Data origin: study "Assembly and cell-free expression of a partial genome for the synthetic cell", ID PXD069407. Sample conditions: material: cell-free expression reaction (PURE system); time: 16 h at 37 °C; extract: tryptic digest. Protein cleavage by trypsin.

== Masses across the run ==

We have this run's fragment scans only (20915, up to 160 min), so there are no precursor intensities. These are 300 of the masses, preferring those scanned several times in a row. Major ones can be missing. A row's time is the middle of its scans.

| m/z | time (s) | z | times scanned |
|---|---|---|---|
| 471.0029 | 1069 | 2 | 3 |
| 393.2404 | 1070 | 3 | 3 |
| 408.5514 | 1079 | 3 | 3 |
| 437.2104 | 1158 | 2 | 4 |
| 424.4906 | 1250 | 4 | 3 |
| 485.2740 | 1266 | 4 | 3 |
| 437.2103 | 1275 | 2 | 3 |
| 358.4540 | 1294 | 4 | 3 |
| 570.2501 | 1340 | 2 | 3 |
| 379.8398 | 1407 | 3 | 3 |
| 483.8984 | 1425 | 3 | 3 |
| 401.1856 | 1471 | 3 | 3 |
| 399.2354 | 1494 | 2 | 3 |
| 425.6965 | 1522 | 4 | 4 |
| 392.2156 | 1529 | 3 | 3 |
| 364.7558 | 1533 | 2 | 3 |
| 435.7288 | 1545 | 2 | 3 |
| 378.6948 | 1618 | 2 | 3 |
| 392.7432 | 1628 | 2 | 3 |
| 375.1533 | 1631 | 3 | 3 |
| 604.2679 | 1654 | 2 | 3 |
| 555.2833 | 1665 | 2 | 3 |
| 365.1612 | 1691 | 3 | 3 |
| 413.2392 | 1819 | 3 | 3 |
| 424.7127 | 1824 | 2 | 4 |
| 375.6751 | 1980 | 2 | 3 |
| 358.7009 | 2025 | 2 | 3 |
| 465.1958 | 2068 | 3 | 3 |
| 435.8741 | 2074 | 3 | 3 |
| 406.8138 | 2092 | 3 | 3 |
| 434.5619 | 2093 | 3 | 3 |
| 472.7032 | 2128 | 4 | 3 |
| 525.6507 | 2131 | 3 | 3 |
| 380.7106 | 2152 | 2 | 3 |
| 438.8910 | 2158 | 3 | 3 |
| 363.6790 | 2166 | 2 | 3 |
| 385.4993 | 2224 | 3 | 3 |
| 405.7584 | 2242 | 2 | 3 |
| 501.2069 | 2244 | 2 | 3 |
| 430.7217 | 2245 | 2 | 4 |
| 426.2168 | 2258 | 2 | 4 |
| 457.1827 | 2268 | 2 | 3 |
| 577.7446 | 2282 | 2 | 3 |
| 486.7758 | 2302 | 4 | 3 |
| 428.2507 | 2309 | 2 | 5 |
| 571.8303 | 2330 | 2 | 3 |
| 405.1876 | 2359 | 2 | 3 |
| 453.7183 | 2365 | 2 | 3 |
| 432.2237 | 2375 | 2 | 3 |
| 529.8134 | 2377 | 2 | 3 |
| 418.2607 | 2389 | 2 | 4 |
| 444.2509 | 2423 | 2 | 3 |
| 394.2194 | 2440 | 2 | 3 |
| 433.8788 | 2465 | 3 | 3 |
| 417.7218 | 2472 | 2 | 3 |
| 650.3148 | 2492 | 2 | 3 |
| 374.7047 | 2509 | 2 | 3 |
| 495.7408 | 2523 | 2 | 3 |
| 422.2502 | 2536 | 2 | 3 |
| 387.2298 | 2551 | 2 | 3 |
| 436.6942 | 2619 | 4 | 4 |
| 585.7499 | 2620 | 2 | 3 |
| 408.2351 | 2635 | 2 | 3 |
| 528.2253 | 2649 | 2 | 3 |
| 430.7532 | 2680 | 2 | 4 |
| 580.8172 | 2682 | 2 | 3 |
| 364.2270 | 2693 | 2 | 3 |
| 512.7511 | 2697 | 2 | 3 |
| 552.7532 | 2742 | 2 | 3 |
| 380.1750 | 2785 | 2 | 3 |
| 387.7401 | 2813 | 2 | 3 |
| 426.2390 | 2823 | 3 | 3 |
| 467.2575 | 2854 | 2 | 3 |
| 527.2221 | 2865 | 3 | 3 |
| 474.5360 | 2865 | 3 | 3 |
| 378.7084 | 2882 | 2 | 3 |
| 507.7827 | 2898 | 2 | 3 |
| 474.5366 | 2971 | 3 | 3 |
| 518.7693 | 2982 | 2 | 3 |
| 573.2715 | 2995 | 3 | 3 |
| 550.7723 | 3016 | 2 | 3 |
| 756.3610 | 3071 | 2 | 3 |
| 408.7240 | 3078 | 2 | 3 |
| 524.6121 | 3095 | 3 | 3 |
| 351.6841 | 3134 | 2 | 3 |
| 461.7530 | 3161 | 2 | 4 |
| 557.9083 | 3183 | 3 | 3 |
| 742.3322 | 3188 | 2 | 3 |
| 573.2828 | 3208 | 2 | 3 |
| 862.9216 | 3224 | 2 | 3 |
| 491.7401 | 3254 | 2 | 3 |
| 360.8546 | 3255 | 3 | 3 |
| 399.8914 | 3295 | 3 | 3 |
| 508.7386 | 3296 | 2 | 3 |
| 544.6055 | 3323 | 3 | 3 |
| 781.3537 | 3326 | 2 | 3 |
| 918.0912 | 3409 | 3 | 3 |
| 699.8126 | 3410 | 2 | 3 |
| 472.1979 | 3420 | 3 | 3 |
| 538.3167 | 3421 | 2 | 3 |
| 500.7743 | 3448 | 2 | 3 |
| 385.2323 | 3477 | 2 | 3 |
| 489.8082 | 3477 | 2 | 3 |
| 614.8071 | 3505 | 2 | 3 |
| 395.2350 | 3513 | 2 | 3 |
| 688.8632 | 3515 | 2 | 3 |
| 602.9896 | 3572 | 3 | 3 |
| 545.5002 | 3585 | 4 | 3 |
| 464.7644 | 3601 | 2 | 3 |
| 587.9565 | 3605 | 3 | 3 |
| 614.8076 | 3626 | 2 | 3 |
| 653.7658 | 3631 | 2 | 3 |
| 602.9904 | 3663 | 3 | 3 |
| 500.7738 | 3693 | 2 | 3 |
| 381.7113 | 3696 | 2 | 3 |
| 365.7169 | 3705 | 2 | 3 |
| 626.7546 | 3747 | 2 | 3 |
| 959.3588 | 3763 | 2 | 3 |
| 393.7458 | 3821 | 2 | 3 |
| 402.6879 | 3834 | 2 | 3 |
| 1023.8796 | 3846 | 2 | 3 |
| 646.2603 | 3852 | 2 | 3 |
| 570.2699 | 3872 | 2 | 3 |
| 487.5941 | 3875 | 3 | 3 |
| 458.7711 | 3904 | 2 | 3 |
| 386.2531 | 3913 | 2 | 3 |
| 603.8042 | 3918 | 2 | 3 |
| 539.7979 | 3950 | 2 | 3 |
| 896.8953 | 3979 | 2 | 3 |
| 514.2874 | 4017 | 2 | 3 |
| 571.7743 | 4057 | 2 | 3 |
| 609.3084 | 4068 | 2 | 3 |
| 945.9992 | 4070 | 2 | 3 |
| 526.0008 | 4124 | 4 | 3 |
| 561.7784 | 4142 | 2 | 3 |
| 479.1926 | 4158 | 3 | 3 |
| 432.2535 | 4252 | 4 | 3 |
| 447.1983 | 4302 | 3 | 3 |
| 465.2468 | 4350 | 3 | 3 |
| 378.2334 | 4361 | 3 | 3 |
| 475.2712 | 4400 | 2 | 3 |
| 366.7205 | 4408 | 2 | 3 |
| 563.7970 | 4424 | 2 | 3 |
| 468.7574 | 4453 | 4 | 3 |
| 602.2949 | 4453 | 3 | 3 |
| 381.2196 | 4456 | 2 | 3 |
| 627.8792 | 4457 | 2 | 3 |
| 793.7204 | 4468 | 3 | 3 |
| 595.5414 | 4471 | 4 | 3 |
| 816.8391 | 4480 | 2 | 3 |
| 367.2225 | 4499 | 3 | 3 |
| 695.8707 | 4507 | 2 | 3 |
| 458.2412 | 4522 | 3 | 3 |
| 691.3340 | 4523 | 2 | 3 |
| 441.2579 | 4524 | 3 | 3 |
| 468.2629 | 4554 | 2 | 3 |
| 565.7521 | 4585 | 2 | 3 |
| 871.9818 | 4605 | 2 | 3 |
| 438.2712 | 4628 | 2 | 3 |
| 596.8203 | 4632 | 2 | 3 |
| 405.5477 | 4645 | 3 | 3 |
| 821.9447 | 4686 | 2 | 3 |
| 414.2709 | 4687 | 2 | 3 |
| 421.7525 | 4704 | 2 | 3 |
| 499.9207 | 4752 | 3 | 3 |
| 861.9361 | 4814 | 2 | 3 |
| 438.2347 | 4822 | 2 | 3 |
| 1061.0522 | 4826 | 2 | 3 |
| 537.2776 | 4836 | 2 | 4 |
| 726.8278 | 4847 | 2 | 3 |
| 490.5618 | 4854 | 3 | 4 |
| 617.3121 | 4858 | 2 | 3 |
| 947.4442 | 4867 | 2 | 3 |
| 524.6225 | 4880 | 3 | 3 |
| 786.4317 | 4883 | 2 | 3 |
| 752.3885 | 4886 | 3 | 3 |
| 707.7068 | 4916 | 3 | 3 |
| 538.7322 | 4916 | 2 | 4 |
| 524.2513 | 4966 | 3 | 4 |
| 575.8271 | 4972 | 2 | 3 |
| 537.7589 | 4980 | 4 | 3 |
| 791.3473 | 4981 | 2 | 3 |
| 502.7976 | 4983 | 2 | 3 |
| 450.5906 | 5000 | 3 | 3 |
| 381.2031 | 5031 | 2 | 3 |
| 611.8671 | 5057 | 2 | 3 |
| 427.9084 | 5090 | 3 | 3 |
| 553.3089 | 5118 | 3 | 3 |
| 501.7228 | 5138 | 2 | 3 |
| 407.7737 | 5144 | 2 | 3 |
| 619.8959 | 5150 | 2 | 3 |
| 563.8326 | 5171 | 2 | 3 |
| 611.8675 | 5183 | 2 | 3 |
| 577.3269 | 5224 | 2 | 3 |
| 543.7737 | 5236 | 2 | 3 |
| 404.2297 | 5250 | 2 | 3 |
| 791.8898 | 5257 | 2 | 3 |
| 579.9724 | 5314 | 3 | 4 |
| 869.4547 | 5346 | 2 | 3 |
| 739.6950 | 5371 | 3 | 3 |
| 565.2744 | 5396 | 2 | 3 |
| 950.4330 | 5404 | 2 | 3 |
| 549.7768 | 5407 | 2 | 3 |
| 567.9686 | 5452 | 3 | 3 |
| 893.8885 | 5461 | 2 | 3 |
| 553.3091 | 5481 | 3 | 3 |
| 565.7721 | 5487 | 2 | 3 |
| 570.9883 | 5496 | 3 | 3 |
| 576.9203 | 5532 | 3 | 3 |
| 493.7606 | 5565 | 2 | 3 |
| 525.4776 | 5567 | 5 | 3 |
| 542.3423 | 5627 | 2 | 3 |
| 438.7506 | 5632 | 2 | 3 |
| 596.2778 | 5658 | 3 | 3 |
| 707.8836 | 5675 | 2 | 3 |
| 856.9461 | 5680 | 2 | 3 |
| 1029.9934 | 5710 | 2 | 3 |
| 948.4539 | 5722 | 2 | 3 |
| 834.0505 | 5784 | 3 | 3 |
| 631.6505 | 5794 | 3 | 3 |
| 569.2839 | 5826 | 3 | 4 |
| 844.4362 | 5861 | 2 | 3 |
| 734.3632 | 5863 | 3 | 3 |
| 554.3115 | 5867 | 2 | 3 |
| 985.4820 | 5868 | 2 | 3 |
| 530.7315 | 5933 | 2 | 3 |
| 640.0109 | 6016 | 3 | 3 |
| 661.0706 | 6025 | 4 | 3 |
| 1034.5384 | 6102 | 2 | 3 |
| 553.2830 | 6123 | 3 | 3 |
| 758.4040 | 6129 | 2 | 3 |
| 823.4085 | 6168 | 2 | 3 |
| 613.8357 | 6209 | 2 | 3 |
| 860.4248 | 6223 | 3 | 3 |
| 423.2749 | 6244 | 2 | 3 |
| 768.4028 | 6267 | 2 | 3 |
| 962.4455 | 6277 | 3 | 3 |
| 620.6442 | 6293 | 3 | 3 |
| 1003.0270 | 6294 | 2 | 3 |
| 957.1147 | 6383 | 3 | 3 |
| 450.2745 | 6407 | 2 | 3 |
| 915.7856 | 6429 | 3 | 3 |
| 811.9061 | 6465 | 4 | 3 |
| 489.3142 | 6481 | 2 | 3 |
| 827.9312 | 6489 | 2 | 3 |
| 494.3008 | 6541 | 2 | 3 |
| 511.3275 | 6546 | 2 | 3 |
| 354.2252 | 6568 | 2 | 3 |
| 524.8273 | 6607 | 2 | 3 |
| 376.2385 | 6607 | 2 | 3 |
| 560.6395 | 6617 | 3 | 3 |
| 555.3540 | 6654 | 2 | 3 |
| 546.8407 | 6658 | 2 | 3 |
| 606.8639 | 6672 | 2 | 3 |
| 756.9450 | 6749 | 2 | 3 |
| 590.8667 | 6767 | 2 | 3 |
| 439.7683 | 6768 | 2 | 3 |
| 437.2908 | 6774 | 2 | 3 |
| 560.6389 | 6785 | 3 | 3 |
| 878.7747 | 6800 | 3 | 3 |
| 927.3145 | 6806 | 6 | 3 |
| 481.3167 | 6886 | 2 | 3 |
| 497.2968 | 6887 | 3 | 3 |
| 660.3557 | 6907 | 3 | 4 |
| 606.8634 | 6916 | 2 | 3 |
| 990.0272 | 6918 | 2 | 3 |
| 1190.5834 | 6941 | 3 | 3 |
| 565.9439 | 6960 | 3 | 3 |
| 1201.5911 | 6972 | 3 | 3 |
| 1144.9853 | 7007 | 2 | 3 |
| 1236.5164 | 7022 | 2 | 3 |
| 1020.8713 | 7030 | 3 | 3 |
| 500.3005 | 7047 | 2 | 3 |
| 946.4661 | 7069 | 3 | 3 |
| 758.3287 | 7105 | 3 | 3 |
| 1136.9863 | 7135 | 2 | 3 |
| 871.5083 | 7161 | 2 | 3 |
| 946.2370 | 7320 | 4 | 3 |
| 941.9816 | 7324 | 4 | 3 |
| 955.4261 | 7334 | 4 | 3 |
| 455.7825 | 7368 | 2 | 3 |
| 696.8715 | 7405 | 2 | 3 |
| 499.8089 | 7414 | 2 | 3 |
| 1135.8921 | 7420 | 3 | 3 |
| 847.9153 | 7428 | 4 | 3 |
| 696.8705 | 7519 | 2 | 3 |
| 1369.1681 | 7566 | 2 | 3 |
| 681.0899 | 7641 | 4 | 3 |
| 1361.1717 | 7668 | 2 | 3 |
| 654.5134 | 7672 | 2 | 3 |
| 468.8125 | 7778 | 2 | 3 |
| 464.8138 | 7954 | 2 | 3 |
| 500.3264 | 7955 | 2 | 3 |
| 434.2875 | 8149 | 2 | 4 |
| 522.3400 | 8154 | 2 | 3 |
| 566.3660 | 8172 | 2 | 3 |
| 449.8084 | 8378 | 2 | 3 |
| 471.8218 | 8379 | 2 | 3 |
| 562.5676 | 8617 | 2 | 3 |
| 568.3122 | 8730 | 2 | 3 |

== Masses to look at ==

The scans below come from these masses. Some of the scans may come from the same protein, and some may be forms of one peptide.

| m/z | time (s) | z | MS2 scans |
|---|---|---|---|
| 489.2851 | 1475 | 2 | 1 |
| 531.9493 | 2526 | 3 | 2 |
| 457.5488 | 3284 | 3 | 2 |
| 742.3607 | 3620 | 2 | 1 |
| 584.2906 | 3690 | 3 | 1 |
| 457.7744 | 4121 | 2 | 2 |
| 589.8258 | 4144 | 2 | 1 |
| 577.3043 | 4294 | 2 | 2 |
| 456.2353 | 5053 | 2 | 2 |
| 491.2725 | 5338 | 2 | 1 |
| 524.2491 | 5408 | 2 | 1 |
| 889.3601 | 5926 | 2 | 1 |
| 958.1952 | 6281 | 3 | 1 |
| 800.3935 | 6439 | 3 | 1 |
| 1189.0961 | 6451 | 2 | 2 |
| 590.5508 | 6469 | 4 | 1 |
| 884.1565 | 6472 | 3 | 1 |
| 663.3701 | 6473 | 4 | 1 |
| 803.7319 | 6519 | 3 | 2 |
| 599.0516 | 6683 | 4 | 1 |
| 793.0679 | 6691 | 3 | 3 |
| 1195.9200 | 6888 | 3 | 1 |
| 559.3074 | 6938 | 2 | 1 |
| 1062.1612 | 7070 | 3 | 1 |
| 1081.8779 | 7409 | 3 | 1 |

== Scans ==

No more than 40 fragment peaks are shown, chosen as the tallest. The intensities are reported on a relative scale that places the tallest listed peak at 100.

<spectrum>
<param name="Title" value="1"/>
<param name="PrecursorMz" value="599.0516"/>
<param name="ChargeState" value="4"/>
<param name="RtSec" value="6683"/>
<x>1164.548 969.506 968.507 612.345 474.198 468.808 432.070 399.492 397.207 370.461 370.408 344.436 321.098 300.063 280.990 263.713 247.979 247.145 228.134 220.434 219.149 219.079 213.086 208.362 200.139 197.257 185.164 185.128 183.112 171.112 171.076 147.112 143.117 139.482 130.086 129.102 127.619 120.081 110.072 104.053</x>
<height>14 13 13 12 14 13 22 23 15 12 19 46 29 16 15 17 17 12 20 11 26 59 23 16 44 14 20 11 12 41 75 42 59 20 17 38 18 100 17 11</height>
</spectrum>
Fragment annotation: 147.11 y1 +K | 1164.55 y10 | 474.20 b5 | 129.10 y1-H2O | 130.09 y1-NH3 | 219.08 a2 | 228.13 int(GGL) | 397.21 int(LPDA) | 104.05 imm. M | 110.07 imm. H | 120.08 imm. F
ID: DMGGLPDALFVIDADH(ox)EHIAIK
Probability correct: 0.15
Other possibilities: DMGGLPDALFVIDADHEH(ox)IAIK (0.15)
The fragments leave the site open.
From: Small ribosomal subunit protein uS2 (rpsB, P0A7V2, Escherichia coli), if the peptide is right

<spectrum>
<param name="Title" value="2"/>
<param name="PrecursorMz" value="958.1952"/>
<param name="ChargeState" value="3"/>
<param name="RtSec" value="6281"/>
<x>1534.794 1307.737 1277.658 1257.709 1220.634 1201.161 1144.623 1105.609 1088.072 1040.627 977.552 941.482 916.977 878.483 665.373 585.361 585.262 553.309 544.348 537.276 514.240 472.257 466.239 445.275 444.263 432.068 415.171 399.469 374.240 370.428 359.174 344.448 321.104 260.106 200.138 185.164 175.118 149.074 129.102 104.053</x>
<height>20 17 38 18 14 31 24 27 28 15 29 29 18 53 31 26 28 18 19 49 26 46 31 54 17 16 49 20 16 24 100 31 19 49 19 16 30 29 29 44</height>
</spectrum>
Fragment annotation: 175.12 y1 +R | 466.24 y4 +GYA | 537.28 y5 +A | 665.37 y6 +K | 878.48 y8 +NV | 977.55 y9 +V | 1105.61 y10 +Q | 553.31 y10++ | 1220.63 y11 +D | 1277.66 y12 +G | 1534.79 y15 +GSL | 916.98 y18++ +ANL | 1088.07 y21++ +DKV | 1144.62 y22++ +L | 1201.16 y23++ +L | 1257.71 y24++ +I | 260.11 b2 +MQ | 359.17 b3 +V | 472.26 b4 +I | 444.26 a4 | 200.14 int(KA) | 104.05 imm. M
ID: MQVILLDKVANLGSLGDQVNVKAGYAR
Probability correct: 0.99
From: Large ribosomal subunit protein bL9 (rplI, P0A7R3, Escherichia coli)

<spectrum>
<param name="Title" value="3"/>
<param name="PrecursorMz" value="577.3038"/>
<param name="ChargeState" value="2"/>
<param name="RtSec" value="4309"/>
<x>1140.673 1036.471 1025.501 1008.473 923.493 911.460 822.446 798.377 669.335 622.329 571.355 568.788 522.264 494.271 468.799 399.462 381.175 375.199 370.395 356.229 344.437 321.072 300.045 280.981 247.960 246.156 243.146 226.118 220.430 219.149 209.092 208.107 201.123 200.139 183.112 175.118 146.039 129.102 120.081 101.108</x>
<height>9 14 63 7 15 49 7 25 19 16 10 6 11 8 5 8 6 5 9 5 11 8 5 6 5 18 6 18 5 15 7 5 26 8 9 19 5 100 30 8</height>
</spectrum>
Fragment annotation: 175.12 y1 +R | 246.16 y2 +A | 375.20 y3 +E | 522.26 y4 +F | 669.34 y5 +F | 798.38 y6 +E | 911.46 y7 +I | 1025.50 y8 +N | 243.15 b2 +KN | 356.23 b3 +I | 1008.47 y8-NH3 | 226.12 b2-NH3 | 101.11 a1 | 568.79 prec-NH3++ | 120.08 imm. F
ID: KNIEFFEAR
Probability correct: 0.99
From: Large ribosomal subunit protein bL9 (rplI, P0A7R3, Escherichia coli)

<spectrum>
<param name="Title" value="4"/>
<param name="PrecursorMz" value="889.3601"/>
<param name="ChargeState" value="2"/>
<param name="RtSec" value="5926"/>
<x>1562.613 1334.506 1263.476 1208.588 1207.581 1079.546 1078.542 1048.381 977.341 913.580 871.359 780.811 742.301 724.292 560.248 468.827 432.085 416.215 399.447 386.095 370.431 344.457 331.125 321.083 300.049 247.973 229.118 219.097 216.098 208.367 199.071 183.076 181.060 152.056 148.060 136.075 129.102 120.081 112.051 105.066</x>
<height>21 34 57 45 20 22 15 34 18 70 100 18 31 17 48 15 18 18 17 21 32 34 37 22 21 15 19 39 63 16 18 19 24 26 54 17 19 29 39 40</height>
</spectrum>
Fragment annotation: 148.06 y1 +E | 219.10 y2 +A | 977.34 y8 | 1048.38 y9 +A | 1263.48 y11 +SQ | 1334.51 y12 +A | 1562.61 y14 +DL | 216.10 b2 +SQ | 331.13 b3 +D | 199.07 b2-NH3 | 120.08 imm. F
ID: SQDLASQAEESFVEAE and a calcium ion in place of two protons (+37.947 Da), position not fixed by the fragments
Probability correct: 0.90
From: Small ribosomal subunit protein uS2 (rpsB, P0A7V2, Escherichia coli)

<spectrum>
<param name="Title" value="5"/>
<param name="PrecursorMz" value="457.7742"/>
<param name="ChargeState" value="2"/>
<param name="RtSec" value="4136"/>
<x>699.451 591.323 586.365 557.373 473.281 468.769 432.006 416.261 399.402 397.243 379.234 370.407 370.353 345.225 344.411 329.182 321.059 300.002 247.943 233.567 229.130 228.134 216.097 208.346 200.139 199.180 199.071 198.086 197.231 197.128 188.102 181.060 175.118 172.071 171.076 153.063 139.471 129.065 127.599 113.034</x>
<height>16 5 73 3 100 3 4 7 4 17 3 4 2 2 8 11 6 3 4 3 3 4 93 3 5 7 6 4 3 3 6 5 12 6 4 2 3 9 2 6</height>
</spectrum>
Fragment annotation: 175.12 y1 +R | 345.23 y3 +VA | 416.26 y4 +A | 473.28 y5 +G | 586.37 y6 +I | 699.45 y7 +L | 216.10 b2 +TN | 329.18 b3 +L | 229.13 y2-NH3 | 198.09 b2-H2O | 199.07 b2-NH3 | 188.10 a2 | 129.07 int(GA) | 200.14 int(NL-CO) | 228.13 int(NL)
ID: TNLIGAVAR
Probability correct: 0.99
From: Asparagine--tRNA ligase (asnS, P0A8M0, Escherichia coli)

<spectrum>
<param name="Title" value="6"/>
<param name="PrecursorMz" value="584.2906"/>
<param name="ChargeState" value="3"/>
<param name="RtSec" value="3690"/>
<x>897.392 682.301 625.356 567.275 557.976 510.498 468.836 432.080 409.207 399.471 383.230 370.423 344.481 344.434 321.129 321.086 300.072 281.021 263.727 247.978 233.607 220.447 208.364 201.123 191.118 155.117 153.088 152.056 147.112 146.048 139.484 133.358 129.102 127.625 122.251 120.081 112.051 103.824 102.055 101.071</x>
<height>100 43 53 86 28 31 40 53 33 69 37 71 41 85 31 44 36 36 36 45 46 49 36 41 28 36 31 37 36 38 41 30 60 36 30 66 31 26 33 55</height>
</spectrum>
Fragment annotation: 147.11 y1 +K | 409.21 y3 +FD | 567.28 y5 +GT | 682.30 y6 +D | 897.39 y8 +SQ | 383.23 b3 +(+26)-LKD | 625.36 b5 +LE | 129.10 y1-H2O | 101.07 imm. Q | 102.06 imm. E | 120.08 imm. F
ID: (+26)-LKDLETQSQDGTFDK
Probability correct: 0.85
From: Small ribosomal subunit protein uS2 (rpsB, P0A7V2, Escherichia coli)

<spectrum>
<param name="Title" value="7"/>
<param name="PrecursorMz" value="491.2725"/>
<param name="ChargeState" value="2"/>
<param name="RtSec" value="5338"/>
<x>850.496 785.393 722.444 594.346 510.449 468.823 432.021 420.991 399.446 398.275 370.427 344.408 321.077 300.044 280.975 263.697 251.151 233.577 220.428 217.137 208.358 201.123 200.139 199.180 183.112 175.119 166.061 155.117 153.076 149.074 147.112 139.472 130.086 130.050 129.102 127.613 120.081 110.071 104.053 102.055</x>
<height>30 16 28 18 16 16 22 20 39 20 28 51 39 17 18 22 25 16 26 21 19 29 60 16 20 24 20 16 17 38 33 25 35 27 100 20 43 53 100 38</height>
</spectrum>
Fragment annotation: 147.11 y1 +K | 722.44 y6 | 850.50 y7 +Q | 129.10 y1-H2O | 130.09 y1-NH3 | 104.05 imm. M
ID: MQVILLDK, carrying a sodium ion in place of a proton (+21.982 Da) at an undetermined site
Probability correct: 0.35
From: Large ribosomal subunit protein bL9 (rplI, P0A7R3, Escherichia coli), if the peptide is right

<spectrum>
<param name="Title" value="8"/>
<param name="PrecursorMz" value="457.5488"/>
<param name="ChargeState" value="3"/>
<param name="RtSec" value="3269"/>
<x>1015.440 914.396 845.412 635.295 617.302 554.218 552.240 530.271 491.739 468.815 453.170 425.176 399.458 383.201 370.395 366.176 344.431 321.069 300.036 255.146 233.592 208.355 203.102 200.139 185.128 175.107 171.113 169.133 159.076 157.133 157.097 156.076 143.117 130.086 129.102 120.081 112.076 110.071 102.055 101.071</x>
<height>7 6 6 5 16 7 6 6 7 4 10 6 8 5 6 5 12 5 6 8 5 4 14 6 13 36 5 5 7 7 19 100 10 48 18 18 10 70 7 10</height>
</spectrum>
Fragment annotation: 156.08 y1 +H | 255.15 y2 +V | 383.20 y3 +Q | 530.27 y4 +F | 617.30 y5 +S | 845.41 y7 +EV | 491.74 y8++ +H | 635.30 y11++ +TGE | 203.10 b2 +TT | 366.18 y3-NH3 | 175.11 a2 | 159.08 int(TG) | 425.18 int(TGEH) | 453.17 int(GEHE) | 101.07 imm. Q | 102.06 imm. E | 110.07 imm. H | 120.08 imm. F
ID: TTGEHEVSFQVH
Probability correct: 0.99
From: Large ribosomal subunit protein bL9 (rplI, P0A7R3, Escherichia coli)

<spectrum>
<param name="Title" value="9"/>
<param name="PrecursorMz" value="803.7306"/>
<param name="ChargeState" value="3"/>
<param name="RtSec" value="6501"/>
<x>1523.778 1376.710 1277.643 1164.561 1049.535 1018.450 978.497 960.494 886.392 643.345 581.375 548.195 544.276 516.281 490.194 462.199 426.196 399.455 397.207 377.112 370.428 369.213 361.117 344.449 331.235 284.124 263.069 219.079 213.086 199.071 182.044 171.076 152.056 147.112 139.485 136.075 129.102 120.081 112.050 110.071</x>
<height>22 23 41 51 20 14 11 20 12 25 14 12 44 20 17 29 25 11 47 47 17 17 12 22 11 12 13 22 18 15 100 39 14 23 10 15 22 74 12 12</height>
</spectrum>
Fragment annotation: 147.11 y1 +K | 331.24 y3 +AI | 581.38 y5 +HI | 978.50 y8 +DH(ox)E | 1049.54 y9 +A | 1164.56 y10 +D | 1277.64 y11 +I | 1376.71 y12 +V | 1523.78 y13 +F | 960.49 y17++ | 263.07 b2 +DM(ox) | 377.11 b4 +GG | 490.19 b5 +L | 886.39 b9 | 129.10 y1-H2O | 199.07 b2-CH4SO | 426.20 b5-CH4SO | 462.20 a5 | 213.09 int(PD) | 284.12 int(PDA) | 397.21 int(LPDA) | 544.28 int(PDALF) | 643.35 int(PDALFV) | 110.07 imm. H | 120.08 imm. F
ID: DM(ox)GGLPDALFVIDADH(ox)EHIAIK
Probability correct: 0.70
From: Small ribosomal subunit protein uS2 (rpsB, P0A7V2, Escherichia coli), if the peptide is right

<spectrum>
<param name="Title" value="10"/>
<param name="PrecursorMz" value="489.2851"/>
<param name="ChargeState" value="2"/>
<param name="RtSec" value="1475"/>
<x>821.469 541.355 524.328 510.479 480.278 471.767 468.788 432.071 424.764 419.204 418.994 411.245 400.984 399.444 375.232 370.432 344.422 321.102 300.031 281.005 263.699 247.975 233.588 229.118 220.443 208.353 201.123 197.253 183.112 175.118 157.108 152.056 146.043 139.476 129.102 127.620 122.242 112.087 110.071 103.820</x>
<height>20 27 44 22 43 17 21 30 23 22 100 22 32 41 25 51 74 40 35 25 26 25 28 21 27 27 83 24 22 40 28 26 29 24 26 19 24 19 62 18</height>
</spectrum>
Fragment annotation: 175.12 y1 +R | 541.36 y4 +LRP | 375.23 y6++ +AH | 424.76 y7++ +V | 229.12 b2 +EV | 157.11 y1-H2O | 411.25 y3-NH3 | 524.33 y4-NH3 | 419.20 b4-H2O | 201.12 a2 | 480.28 prec-H2O++ | 110.07 imm. H | 112.09 imm. R-NH3
ID: EVAHLRPR
Probability correct: 0.99
From: Asparagine--tRNA ligase (asnS, P0A8M0, Escherichia coli)

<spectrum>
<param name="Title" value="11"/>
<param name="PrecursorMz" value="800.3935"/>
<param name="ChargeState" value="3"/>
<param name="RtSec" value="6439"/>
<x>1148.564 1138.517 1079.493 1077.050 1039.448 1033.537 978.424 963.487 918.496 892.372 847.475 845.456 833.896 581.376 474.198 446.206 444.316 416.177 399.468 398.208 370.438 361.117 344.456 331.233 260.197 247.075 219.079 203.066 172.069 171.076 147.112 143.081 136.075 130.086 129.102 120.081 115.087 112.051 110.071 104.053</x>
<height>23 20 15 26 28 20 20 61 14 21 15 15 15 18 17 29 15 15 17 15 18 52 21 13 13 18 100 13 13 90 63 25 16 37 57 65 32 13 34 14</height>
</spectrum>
Fragment annotation: 147.11 y1 +K | 260.20 y2 +I | 331.23 y3 +A | 444.32 y4 +I | 581.38 y5 +H | 847.48 y7 +HE | 1033.54 y9 +AD | 1148.56 y10 +D | 963.49 y17++ | 1077.05 y20++ +GGL | 247.08 b2 +DM | 361.12 b4 +GG | 474.20 b5 +L | 1039.45 b10 | 1138.52 b11 +V | 978.42 b18++ | 129.10 y1-H2O | 130.09 y1-NH3 | 219.08 a2 | 446.21 a5 | 104.05 imm. M | 110.07 imm. H | 120.08 imm. F
ID: DMGGLPDALFVIDADHEHIAIK with a sodium ion in place of a proton (+21.982 Da); the site is not settled
Probability correct: 0.90
From: Small ribosomal subunit protein uS2 (rpsB, P0A7V2, Escherichia coli)

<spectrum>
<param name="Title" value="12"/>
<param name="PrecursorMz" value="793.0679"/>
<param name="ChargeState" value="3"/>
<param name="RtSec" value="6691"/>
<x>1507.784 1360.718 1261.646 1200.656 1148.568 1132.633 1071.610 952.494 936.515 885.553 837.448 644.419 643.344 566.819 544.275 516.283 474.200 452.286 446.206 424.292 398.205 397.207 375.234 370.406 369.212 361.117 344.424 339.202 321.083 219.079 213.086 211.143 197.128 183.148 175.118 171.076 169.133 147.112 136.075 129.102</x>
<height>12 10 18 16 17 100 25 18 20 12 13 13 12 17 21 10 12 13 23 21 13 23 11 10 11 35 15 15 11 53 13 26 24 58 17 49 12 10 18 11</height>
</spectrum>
Compared with scan 11, the neutral mass is about 21.98 Da lighter. Shared peaks include that scan's b4, b5, y1 and y10. Moved by the same mass, divided by the ion's charge: scan 11's y17++ to 952.49.
Fragment annotation: 147.11 y1 +K | 1148.57 y10 | 1261.65 y11 +I | 1360.72 y12 +V | 1507.78 y13 +F | 952.49 y17++ | 361.12 b4 | 474.20 b5 +L | 129.10 y1-H2O | 837.45 y15-H2O++ | 219.08 a2 | 446.21 a5 | 397.21 int(LPDA) | 544.28 int(PDALF) | 643.34 int(PDALFV)
ID: DMGGLPDALFVIDADHEHIAIK
Probability correct: 0.90
From: Small ribosomal subunit protein uS2 (rpsB, P0A7V2, Escherichia coli)

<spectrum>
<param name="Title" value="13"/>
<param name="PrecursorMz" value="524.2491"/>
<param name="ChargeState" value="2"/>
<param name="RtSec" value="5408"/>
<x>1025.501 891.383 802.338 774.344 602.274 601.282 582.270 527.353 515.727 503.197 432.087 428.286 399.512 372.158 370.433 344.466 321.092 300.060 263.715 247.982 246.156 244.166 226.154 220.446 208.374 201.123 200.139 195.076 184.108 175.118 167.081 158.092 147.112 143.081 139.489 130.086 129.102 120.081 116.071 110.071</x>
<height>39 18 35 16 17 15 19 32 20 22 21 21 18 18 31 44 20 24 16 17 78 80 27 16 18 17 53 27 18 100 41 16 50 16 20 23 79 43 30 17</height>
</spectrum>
Fragment annotation: -
ID: unassigned

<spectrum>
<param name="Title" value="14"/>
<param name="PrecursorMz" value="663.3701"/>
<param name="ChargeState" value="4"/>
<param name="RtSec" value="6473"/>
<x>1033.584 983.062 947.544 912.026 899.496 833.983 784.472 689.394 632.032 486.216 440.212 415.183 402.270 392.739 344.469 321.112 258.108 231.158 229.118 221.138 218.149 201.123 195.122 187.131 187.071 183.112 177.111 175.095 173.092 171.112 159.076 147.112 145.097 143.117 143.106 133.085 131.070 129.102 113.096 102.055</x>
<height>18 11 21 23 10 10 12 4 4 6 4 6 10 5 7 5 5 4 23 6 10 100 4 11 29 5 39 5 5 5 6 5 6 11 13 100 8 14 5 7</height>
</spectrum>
Fragment annotation: 833.98 y15++ | 912.03 y17++ +GV | 947.54 y18++ +A | 632.03 y18+++ | 983.06 y19++ +A | 1033.58 y20++ +T | 689.39 y20+++ | 229.12 b2 +DI | 415.18 b4 +AD | 486.22 b5 +A | 201.12 a2 | 258.11 int(ADA) | 102.06 imm. E
ID: DIADAVTAAGVEVAKSEVRLPNGVLR
Probability correct: 0.90
From: Large ribosomal subunit protein bL9 (rplI, P0A7R3, Escherichia coli)

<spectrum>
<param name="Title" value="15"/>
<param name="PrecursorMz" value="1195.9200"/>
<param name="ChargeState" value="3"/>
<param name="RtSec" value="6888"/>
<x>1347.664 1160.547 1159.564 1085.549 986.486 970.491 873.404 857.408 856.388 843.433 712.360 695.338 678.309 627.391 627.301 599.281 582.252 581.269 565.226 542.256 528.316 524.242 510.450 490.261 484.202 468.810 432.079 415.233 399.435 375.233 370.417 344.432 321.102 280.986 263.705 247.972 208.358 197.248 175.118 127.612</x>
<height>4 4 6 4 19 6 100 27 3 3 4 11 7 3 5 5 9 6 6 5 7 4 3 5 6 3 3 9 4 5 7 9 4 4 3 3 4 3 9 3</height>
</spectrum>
Fragment annotation: -
ID: not identified

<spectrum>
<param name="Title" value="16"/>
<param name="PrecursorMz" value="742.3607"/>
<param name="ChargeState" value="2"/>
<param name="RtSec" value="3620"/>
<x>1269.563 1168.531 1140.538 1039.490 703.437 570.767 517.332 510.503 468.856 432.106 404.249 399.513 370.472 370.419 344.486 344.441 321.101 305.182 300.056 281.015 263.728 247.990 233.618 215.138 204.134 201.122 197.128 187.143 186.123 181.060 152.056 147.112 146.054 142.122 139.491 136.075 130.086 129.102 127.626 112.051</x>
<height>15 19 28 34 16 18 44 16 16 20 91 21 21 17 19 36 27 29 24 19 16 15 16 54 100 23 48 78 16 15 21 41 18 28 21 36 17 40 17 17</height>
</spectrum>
Fragment annotation: 147.11 y1 +K | 204.13 y2 +G | 305.18 y3 +T | 404.25 y4 +V | 517.33 y5 +I | 703.44 y7 +SV | 1168.53 y9 +GC(gsh) | 1269.56 y10 +T | 215.14 b2 +LT | 129.10 y1-H2O | 130.09 y1-NH3 | 186.12 y2-H2O | 197.13 b2-H2O | 187.14 a2 | 201.12 int(VT)
ID: LTTGC(gsh)SVIVTGK
Probability correct: 0.85
From: Asparagine--tRNA ligase (asnS, P0A8M0, Escherichia coli)

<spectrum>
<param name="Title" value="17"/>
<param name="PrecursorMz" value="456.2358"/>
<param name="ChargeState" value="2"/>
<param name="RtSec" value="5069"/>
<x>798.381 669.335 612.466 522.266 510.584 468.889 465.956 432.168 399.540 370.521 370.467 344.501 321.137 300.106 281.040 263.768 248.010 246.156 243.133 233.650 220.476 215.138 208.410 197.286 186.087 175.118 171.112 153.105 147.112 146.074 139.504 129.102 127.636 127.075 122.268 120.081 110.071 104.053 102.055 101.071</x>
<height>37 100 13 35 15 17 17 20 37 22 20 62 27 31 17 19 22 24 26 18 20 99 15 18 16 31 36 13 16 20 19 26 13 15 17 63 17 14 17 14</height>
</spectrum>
Against scan 3, the neutral mass is about 242.14 Da lighter. Recurring here: scan 3's y1, y2, y4, y5 and y6.
Fragment annotation: 175.12 y1 +R | 246.16 y2 +A | 522.27 y4 +FE | 669.34 y5 +F | 798.38 y6 +E | 243.13 b2 +IE | 215.14 a2 | 102.06 imm. E | 120.08 imm. F
ID: IEFFEAR
Probability correct: 0.98
From: Large ribosomal subunit protein bL9 (rplI, P0A7R3, Escherichia coli)

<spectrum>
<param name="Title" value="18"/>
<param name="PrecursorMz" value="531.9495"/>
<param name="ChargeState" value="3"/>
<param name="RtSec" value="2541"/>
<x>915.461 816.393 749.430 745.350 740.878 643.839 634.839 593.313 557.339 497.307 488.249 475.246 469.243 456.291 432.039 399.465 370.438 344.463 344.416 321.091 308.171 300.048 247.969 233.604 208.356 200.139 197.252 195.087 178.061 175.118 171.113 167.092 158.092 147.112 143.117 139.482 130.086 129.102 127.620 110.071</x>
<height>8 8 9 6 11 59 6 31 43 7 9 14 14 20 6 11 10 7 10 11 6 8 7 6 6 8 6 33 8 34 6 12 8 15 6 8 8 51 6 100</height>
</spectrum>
Fragment annotation: 175.12 y1 +R | 456.29 y4 +PAI | 557.34 y5 +T | 593.31 y10++ | 643.84 y11++ +T | 475.25 y12+++ +H | 740.88 y13++ +G | 171.11 b2 +IG | 308.17 b3 +H | 158.09 y1-NH3 | 634.84 y11-H2O++ | 143.12 a2 | 167.09 int(GH-CO) | 195.09 int(GH) | 110.07 imm. H
ID: IGHTVEREDTPAIR
Probability correct: 0.99
From: Large ribosomal subunit protein uL30 (rpmD, P0AG53, Escherichia coli)

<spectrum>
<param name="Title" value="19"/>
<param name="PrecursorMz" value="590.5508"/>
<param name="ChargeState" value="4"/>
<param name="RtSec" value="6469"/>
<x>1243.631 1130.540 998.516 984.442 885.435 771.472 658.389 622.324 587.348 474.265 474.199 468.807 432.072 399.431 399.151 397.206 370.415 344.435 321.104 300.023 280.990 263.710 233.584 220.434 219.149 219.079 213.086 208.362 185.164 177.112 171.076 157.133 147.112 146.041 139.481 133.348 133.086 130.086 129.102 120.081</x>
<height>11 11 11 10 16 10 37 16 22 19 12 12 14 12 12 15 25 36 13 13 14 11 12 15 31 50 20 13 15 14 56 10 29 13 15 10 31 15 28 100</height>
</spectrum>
Fragment annotation: 147.11 y1 +K | 1130.54 y10 | 1243.63 y11 +I | 622.32 y11++ | 474.20 b5 | 129.10 y1-H2O | 130.09 y1-NH3 | 998.52 y9-NH3 | 219.08 a2 | 397.21 int(LPDA) | 120.08 imm. F
ID: DMGGLPDALFVIDAD(-h2o)HEHIAIK
Probability correct: 0.15
Other possibilities: DMGGLPDALFVID(-h2o)ADHEHIAIK (0.15)
The fragments leave the site open.
From: Small ribosomal subunit protein uS2 (rpsB, P0A7V2, Escherichia coli), if the peptide is right

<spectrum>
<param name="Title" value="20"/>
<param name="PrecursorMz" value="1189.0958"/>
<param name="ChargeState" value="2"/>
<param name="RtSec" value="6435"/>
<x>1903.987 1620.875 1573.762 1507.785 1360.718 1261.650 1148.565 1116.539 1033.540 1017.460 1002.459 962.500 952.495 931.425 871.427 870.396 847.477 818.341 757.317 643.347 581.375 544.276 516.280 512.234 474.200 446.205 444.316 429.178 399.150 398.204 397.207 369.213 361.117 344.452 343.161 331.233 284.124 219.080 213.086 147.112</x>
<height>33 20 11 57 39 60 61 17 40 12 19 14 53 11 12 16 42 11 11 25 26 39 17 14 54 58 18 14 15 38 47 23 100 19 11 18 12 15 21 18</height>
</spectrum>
Same neutral mass as scan 12, in a different charge state, but 4 min earlier. Recurring here: that scan's b4, b5, y1, y10, y11, y12, y13 and y17++.
Fragment annotation: 147.11 y1 +K | 331.23 y3 +AI | 444.32 y4 +I | 581.38 y5 +H | 847.48 y7 +HE | 962.50 y8 +D | 1033.54 y9 +A | 1148.57 y10 +D | 1261.65 y11 +I | 1360.72 y12 +V | 1507.79 y13 +F | 1620.88 y14 +L | 1903.99 y17 +PDA | 952.50 y17++ | 361.12 b4 | 474.20 b5 +L | 757.32 b8 +PDA | 870.40 b9 +L | 1017.46 b10 +F | 1116.54 b11 +V | 219.08 a2 | 446.21 a5 | 213.09 int(PD) | 284.12 int(PDA) | 397.21 int(LPDA) | 544.28 int(PDALF) | 643.35 int(PDALFV)
ID: DMGGLPDALFVIDADHEHIAIK
Probability correct: 0.99
From: Small ribosomal subunit protein uS2 (rpsB, P0A7V2, Escherichia coli)

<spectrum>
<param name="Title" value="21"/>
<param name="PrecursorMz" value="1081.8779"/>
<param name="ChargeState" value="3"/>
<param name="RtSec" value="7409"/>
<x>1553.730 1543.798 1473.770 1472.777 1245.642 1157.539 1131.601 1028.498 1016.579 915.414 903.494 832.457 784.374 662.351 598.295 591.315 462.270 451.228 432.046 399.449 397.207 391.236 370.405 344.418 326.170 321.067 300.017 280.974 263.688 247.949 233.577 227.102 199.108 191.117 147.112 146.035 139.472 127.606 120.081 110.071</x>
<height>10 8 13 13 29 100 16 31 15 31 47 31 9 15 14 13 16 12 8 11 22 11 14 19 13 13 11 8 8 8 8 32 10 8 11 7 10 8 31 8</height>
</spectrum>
Fragment annotation: 147.11 y1 +K | 391.24 y3 +ML | 462.27 y4 +A | 591.32 y5 +E | 662.35 y6 +A | 832.46 y8 +GL | 903.49 y9 +A | 1016.58 y10 +I | 1131.60 y11 +D | 1245.64 y12 +N | 1472.78 y14 +NL | 1543.80 y15 +A | 451.23 b4 | 598.30 b5 +F | 784.37 b6 +W | 915.41 b7 +M | 1028.50 b8 +L | 1157.54 b9 +E | 1553.73 b13 | 199.11 int(EP-CO) | 227.10 int(EP) | 326.17 int(PEV) | 397.21 int(PEVA) | 110.07 imm. H | 120.08 imm. F | 1473.77 y14 iso1
ID: HLAEFWMLEPEVAFANLNDIAGLAEAMLK
Probability correct: 0.99
From: Asparagine--tRNA ligase (asnS, P0A8M0, Escherichia coli)

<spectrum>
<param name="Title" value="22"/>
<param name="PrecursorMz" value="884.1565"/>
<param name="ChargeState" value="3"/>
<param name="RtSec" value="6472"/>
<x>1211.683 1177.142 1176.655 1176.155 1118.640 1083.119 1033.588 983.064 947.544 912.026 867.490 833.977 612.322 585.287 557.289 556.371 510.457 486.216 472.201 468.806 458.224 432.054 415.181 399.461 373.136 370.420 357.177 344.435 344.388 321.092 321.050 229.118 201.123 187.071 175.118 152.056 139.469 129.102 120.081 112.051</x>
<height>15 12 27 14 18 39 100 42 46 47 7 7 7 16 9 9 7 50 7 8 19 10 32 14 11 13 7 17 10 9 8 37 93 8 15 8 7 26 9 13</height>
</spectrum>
Same neutral mass as scan 14, at another charge and at about the same time. Recurring here: that scan's b2, b4, b5, y15++, y17++, y18++, y19++ and y20++.
Fragment annotation: 175.12 y1 +R | 833.98 y15++ | 912.03 y17++ +GV | 947.54 y18++ +A | 983.06 y19++ +A | 1033.59 y20++ +T | 1083.12 y21++ +V | 1118.64 y22++ +A | 1176.16 y23++ +D | 229.12 b2 +DI | 415.18 b4 +AD | 486.22 b5 +A | 585.29 b6 +V | 201.12 a2 | 458.22 a5 | 557.29 a6 | 187.07 int(AD) | 357.18 int(ADAV) | 1176.66 y23++ iso1
ID: DIADAVTAAGVEVAKSEVRLPNGVLR
Probability correct: 0.90
From: Large ribosomal subunit protein bL9 (rplI, P0A7R3, Escherichia coli)

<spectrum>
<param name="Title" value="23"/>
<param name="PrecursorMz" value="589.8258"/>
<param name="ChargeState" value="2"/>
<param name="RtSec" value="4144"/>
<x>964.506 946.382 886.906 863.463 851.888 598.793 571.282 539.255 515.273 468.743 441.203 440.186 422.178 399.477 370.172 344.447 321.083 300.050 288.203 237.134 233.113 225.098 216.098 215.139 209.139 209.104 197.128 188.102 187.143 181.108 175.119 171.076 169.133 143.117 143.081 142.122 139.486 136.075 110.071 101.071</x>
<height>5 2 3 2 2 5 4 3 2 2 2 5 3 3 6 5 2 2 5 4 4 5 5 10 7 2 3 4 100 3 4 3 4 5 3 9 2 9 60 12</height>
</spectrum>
Relative to scan 16, this peptide measures about 305.07 Da lighter. The peaks in common include that scan's b2. Shifted by that mass: scan 16's y9 to 863.46, y10 to 964.51.
Fragment annotation: 863.46 y9 | 964.51 y10 +T | 215.14 b2 +LT | 197.13 b2-H2O | 187.14 a2
ID: LTTGCSVIVTGK
Probability correct: 0.60
From: Asparagine--tRNA ligase (asnS, P0A8M0, Escherichia coli), if the peptide is right

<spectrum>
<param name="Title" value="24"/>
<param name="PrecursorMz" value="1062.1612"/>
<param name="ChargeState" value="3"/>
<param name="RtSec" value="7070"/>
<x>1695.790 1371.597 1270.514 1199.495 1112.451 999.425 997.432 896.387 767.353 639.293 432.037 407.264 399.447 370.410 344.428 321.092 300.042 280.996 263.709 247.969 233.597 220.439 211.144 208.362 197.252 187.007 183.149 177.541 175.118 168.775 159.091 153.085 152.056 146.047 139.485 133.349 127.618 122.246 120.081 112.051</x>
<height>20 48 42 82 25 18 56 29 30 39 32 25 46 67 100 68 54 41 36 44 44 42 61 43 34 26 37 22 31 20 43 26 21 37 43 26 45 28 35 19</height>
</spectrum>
Fragment annotation: 175.12 y1 +R | 639.29 y5 | 767.35 y7 +GA | 896.39 y8 +E | 997.43 y9 +T | 1112.45 y10 +D | 1199.50 y11 +S | 1270.51 y12 +A | 1371.60 y13 +T | 153.09 y2-NH3++ | 999.43 b8-H2O | 120.08 imm. F | 159.09 imm. W
ID: FFNEQGFFWVSTPLITASDTEGAGEMFR
Probability correct: 0.90
From: Asparagine--tRNA ligase (asnS, P0A8M0, Escherichia coli)

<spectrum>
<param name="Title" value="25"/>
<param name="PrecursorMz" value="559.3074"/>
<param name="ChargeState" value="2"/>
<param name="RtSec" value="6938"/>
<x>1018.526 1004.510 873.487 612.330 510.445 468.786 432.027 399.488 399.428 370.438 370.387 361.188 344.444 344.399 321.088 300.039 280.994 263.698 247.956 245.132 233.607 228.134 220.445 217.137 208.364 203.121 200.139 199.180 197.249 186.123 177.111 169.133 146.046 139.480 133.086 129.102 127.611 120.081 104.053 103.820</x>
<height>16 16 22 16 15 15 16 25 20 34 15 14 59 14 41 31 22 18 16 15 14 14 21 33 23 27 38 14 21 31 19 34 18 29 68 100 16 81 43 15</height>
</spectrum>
Fragment annotation: 1004.51 y9 | 199.18 a2 | 104.05 imm. M
ID: LLMNDGLVSR
Probability correct: 0.50
Other possibilities: LMLNDGLVSR (0.10)
The order of two neighbouring residues is in doubt.
From: AsmA family protein YhjG (yhjG, P37645, Escherichia coli), if the peptide is right

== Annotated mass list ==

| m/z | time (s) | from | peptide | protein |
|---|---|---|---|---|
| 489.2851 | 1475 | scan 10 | EVAHLRPR | asnS |
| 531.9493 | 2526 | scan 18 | IGHTVEREDTPAIR | rpmD |
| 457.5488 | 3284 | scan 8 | TTGEHEVSFQVH | rplI |
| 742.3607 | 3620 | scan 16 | LTTGC(gsh)SVIVTGK | asnS |
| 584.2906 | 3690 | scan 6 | (+26)-LKDLETQSQDGTFDK | rpsB |
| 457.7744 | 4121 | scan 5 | TNLIGAVAR | asnS |
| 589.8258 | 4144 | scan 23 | LTTGCSVIVTGK (uncertain) | asnS, if the peptide is right |
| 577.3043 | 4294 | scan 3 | KNIEFFEAR | rplI |
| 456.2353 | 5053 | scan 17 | IEFFEAR | rplI |
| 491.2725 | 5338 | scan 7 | MQVILLDK and a sodium ion in place of a proton (+21.982 Da), position not fixed by the fragments (only a guess) | rplI, if the peptide is right |
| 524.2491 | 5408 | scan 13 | unassigned | - |
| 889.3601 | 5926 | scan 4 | SQDLASQAEESFVEAE with a calcium ion in place of two protons (+37.947 Da); the site is not settled | rpsB |
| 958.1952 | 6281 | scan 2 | MQVILLDKVANLGSLGDQVNVKAGYAR | rplI |
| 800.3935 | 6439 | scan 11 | DMGGLPDALFVIDADHEHIAIK with a sodium ion in place of a proton (+21.982 Da); the site is not settled | rpsB |
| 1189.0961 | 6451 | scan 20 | DMGGLPDALFVIDADHEHIAIK | rpsB |
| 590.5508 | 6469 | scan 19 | DMGGLPDALFVIDAD(-h2o)HEHIAIK (only a guess) | rpsB, if the peptide is right |
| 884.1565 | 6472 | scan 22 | DIADAVTAAGVEVAKSEVRLPNGVLR | rplI |
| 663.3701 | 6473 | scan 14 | DIADAVTAAGVEVAKSEVRLPNGVLR | rplI |
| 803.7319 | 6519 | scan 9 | DM(ox)GGLPDALFVIDADH(ox)EHIAIK (uncertain) | rpsB, if the peptide is right |
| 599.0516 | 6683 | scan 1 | DMGGLPDALFVIDADH(ox)EHIAIK (only a guess) | rpsB, if the peptide is right |
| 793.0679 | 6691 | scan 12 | DMGGLPDALFVIDADHEHIAIK | rpsB |
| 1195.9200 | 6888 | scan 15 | unassigned | - |
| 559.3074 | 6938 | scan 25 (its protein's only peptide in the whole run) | LLMNDGLVSR (uncertain) | yhjG, if the peptide is right (rests on one peptide) |
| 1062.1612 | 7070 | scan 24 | FFNEQGFFWVSTPLITASDTEGAGEMFR | asnS |
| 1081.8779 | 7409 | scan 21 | HLAEFWMLEPEVAFANLNDIAGLAEAMLK | asnS |

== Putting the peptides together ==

- Scans 2, 3, 8, 14, 17 and 22: 5 peptides of Large ribosomal subunit protein bL9 (rplI, P0A7R3, Escherichia coli). These scans cover residues 1-27, 42-50 and 98-135 of its 149 residues. Scan 7 may belong here too.
- Scans 4, 6, 11, 12 and 20: 3 peptides of Small ribosomal subunit protein uS2 (rpsB, P0A7V2, Escherichia coli). These scans cover residues 114-128, 153-174 and 226-241 of its 241 residues. Scans 1, 9 and 19 may belong here too.
- Scans 5, 10, 16, 21 and 24: 5 peptides of Asparagine--tRNA ligase (asnS, P0A8M0, Escherichia coli). These scans cover residues 68-79, 123-139, 151-178 and 243-271 of its 466 residues. Scan 23 may belong here too.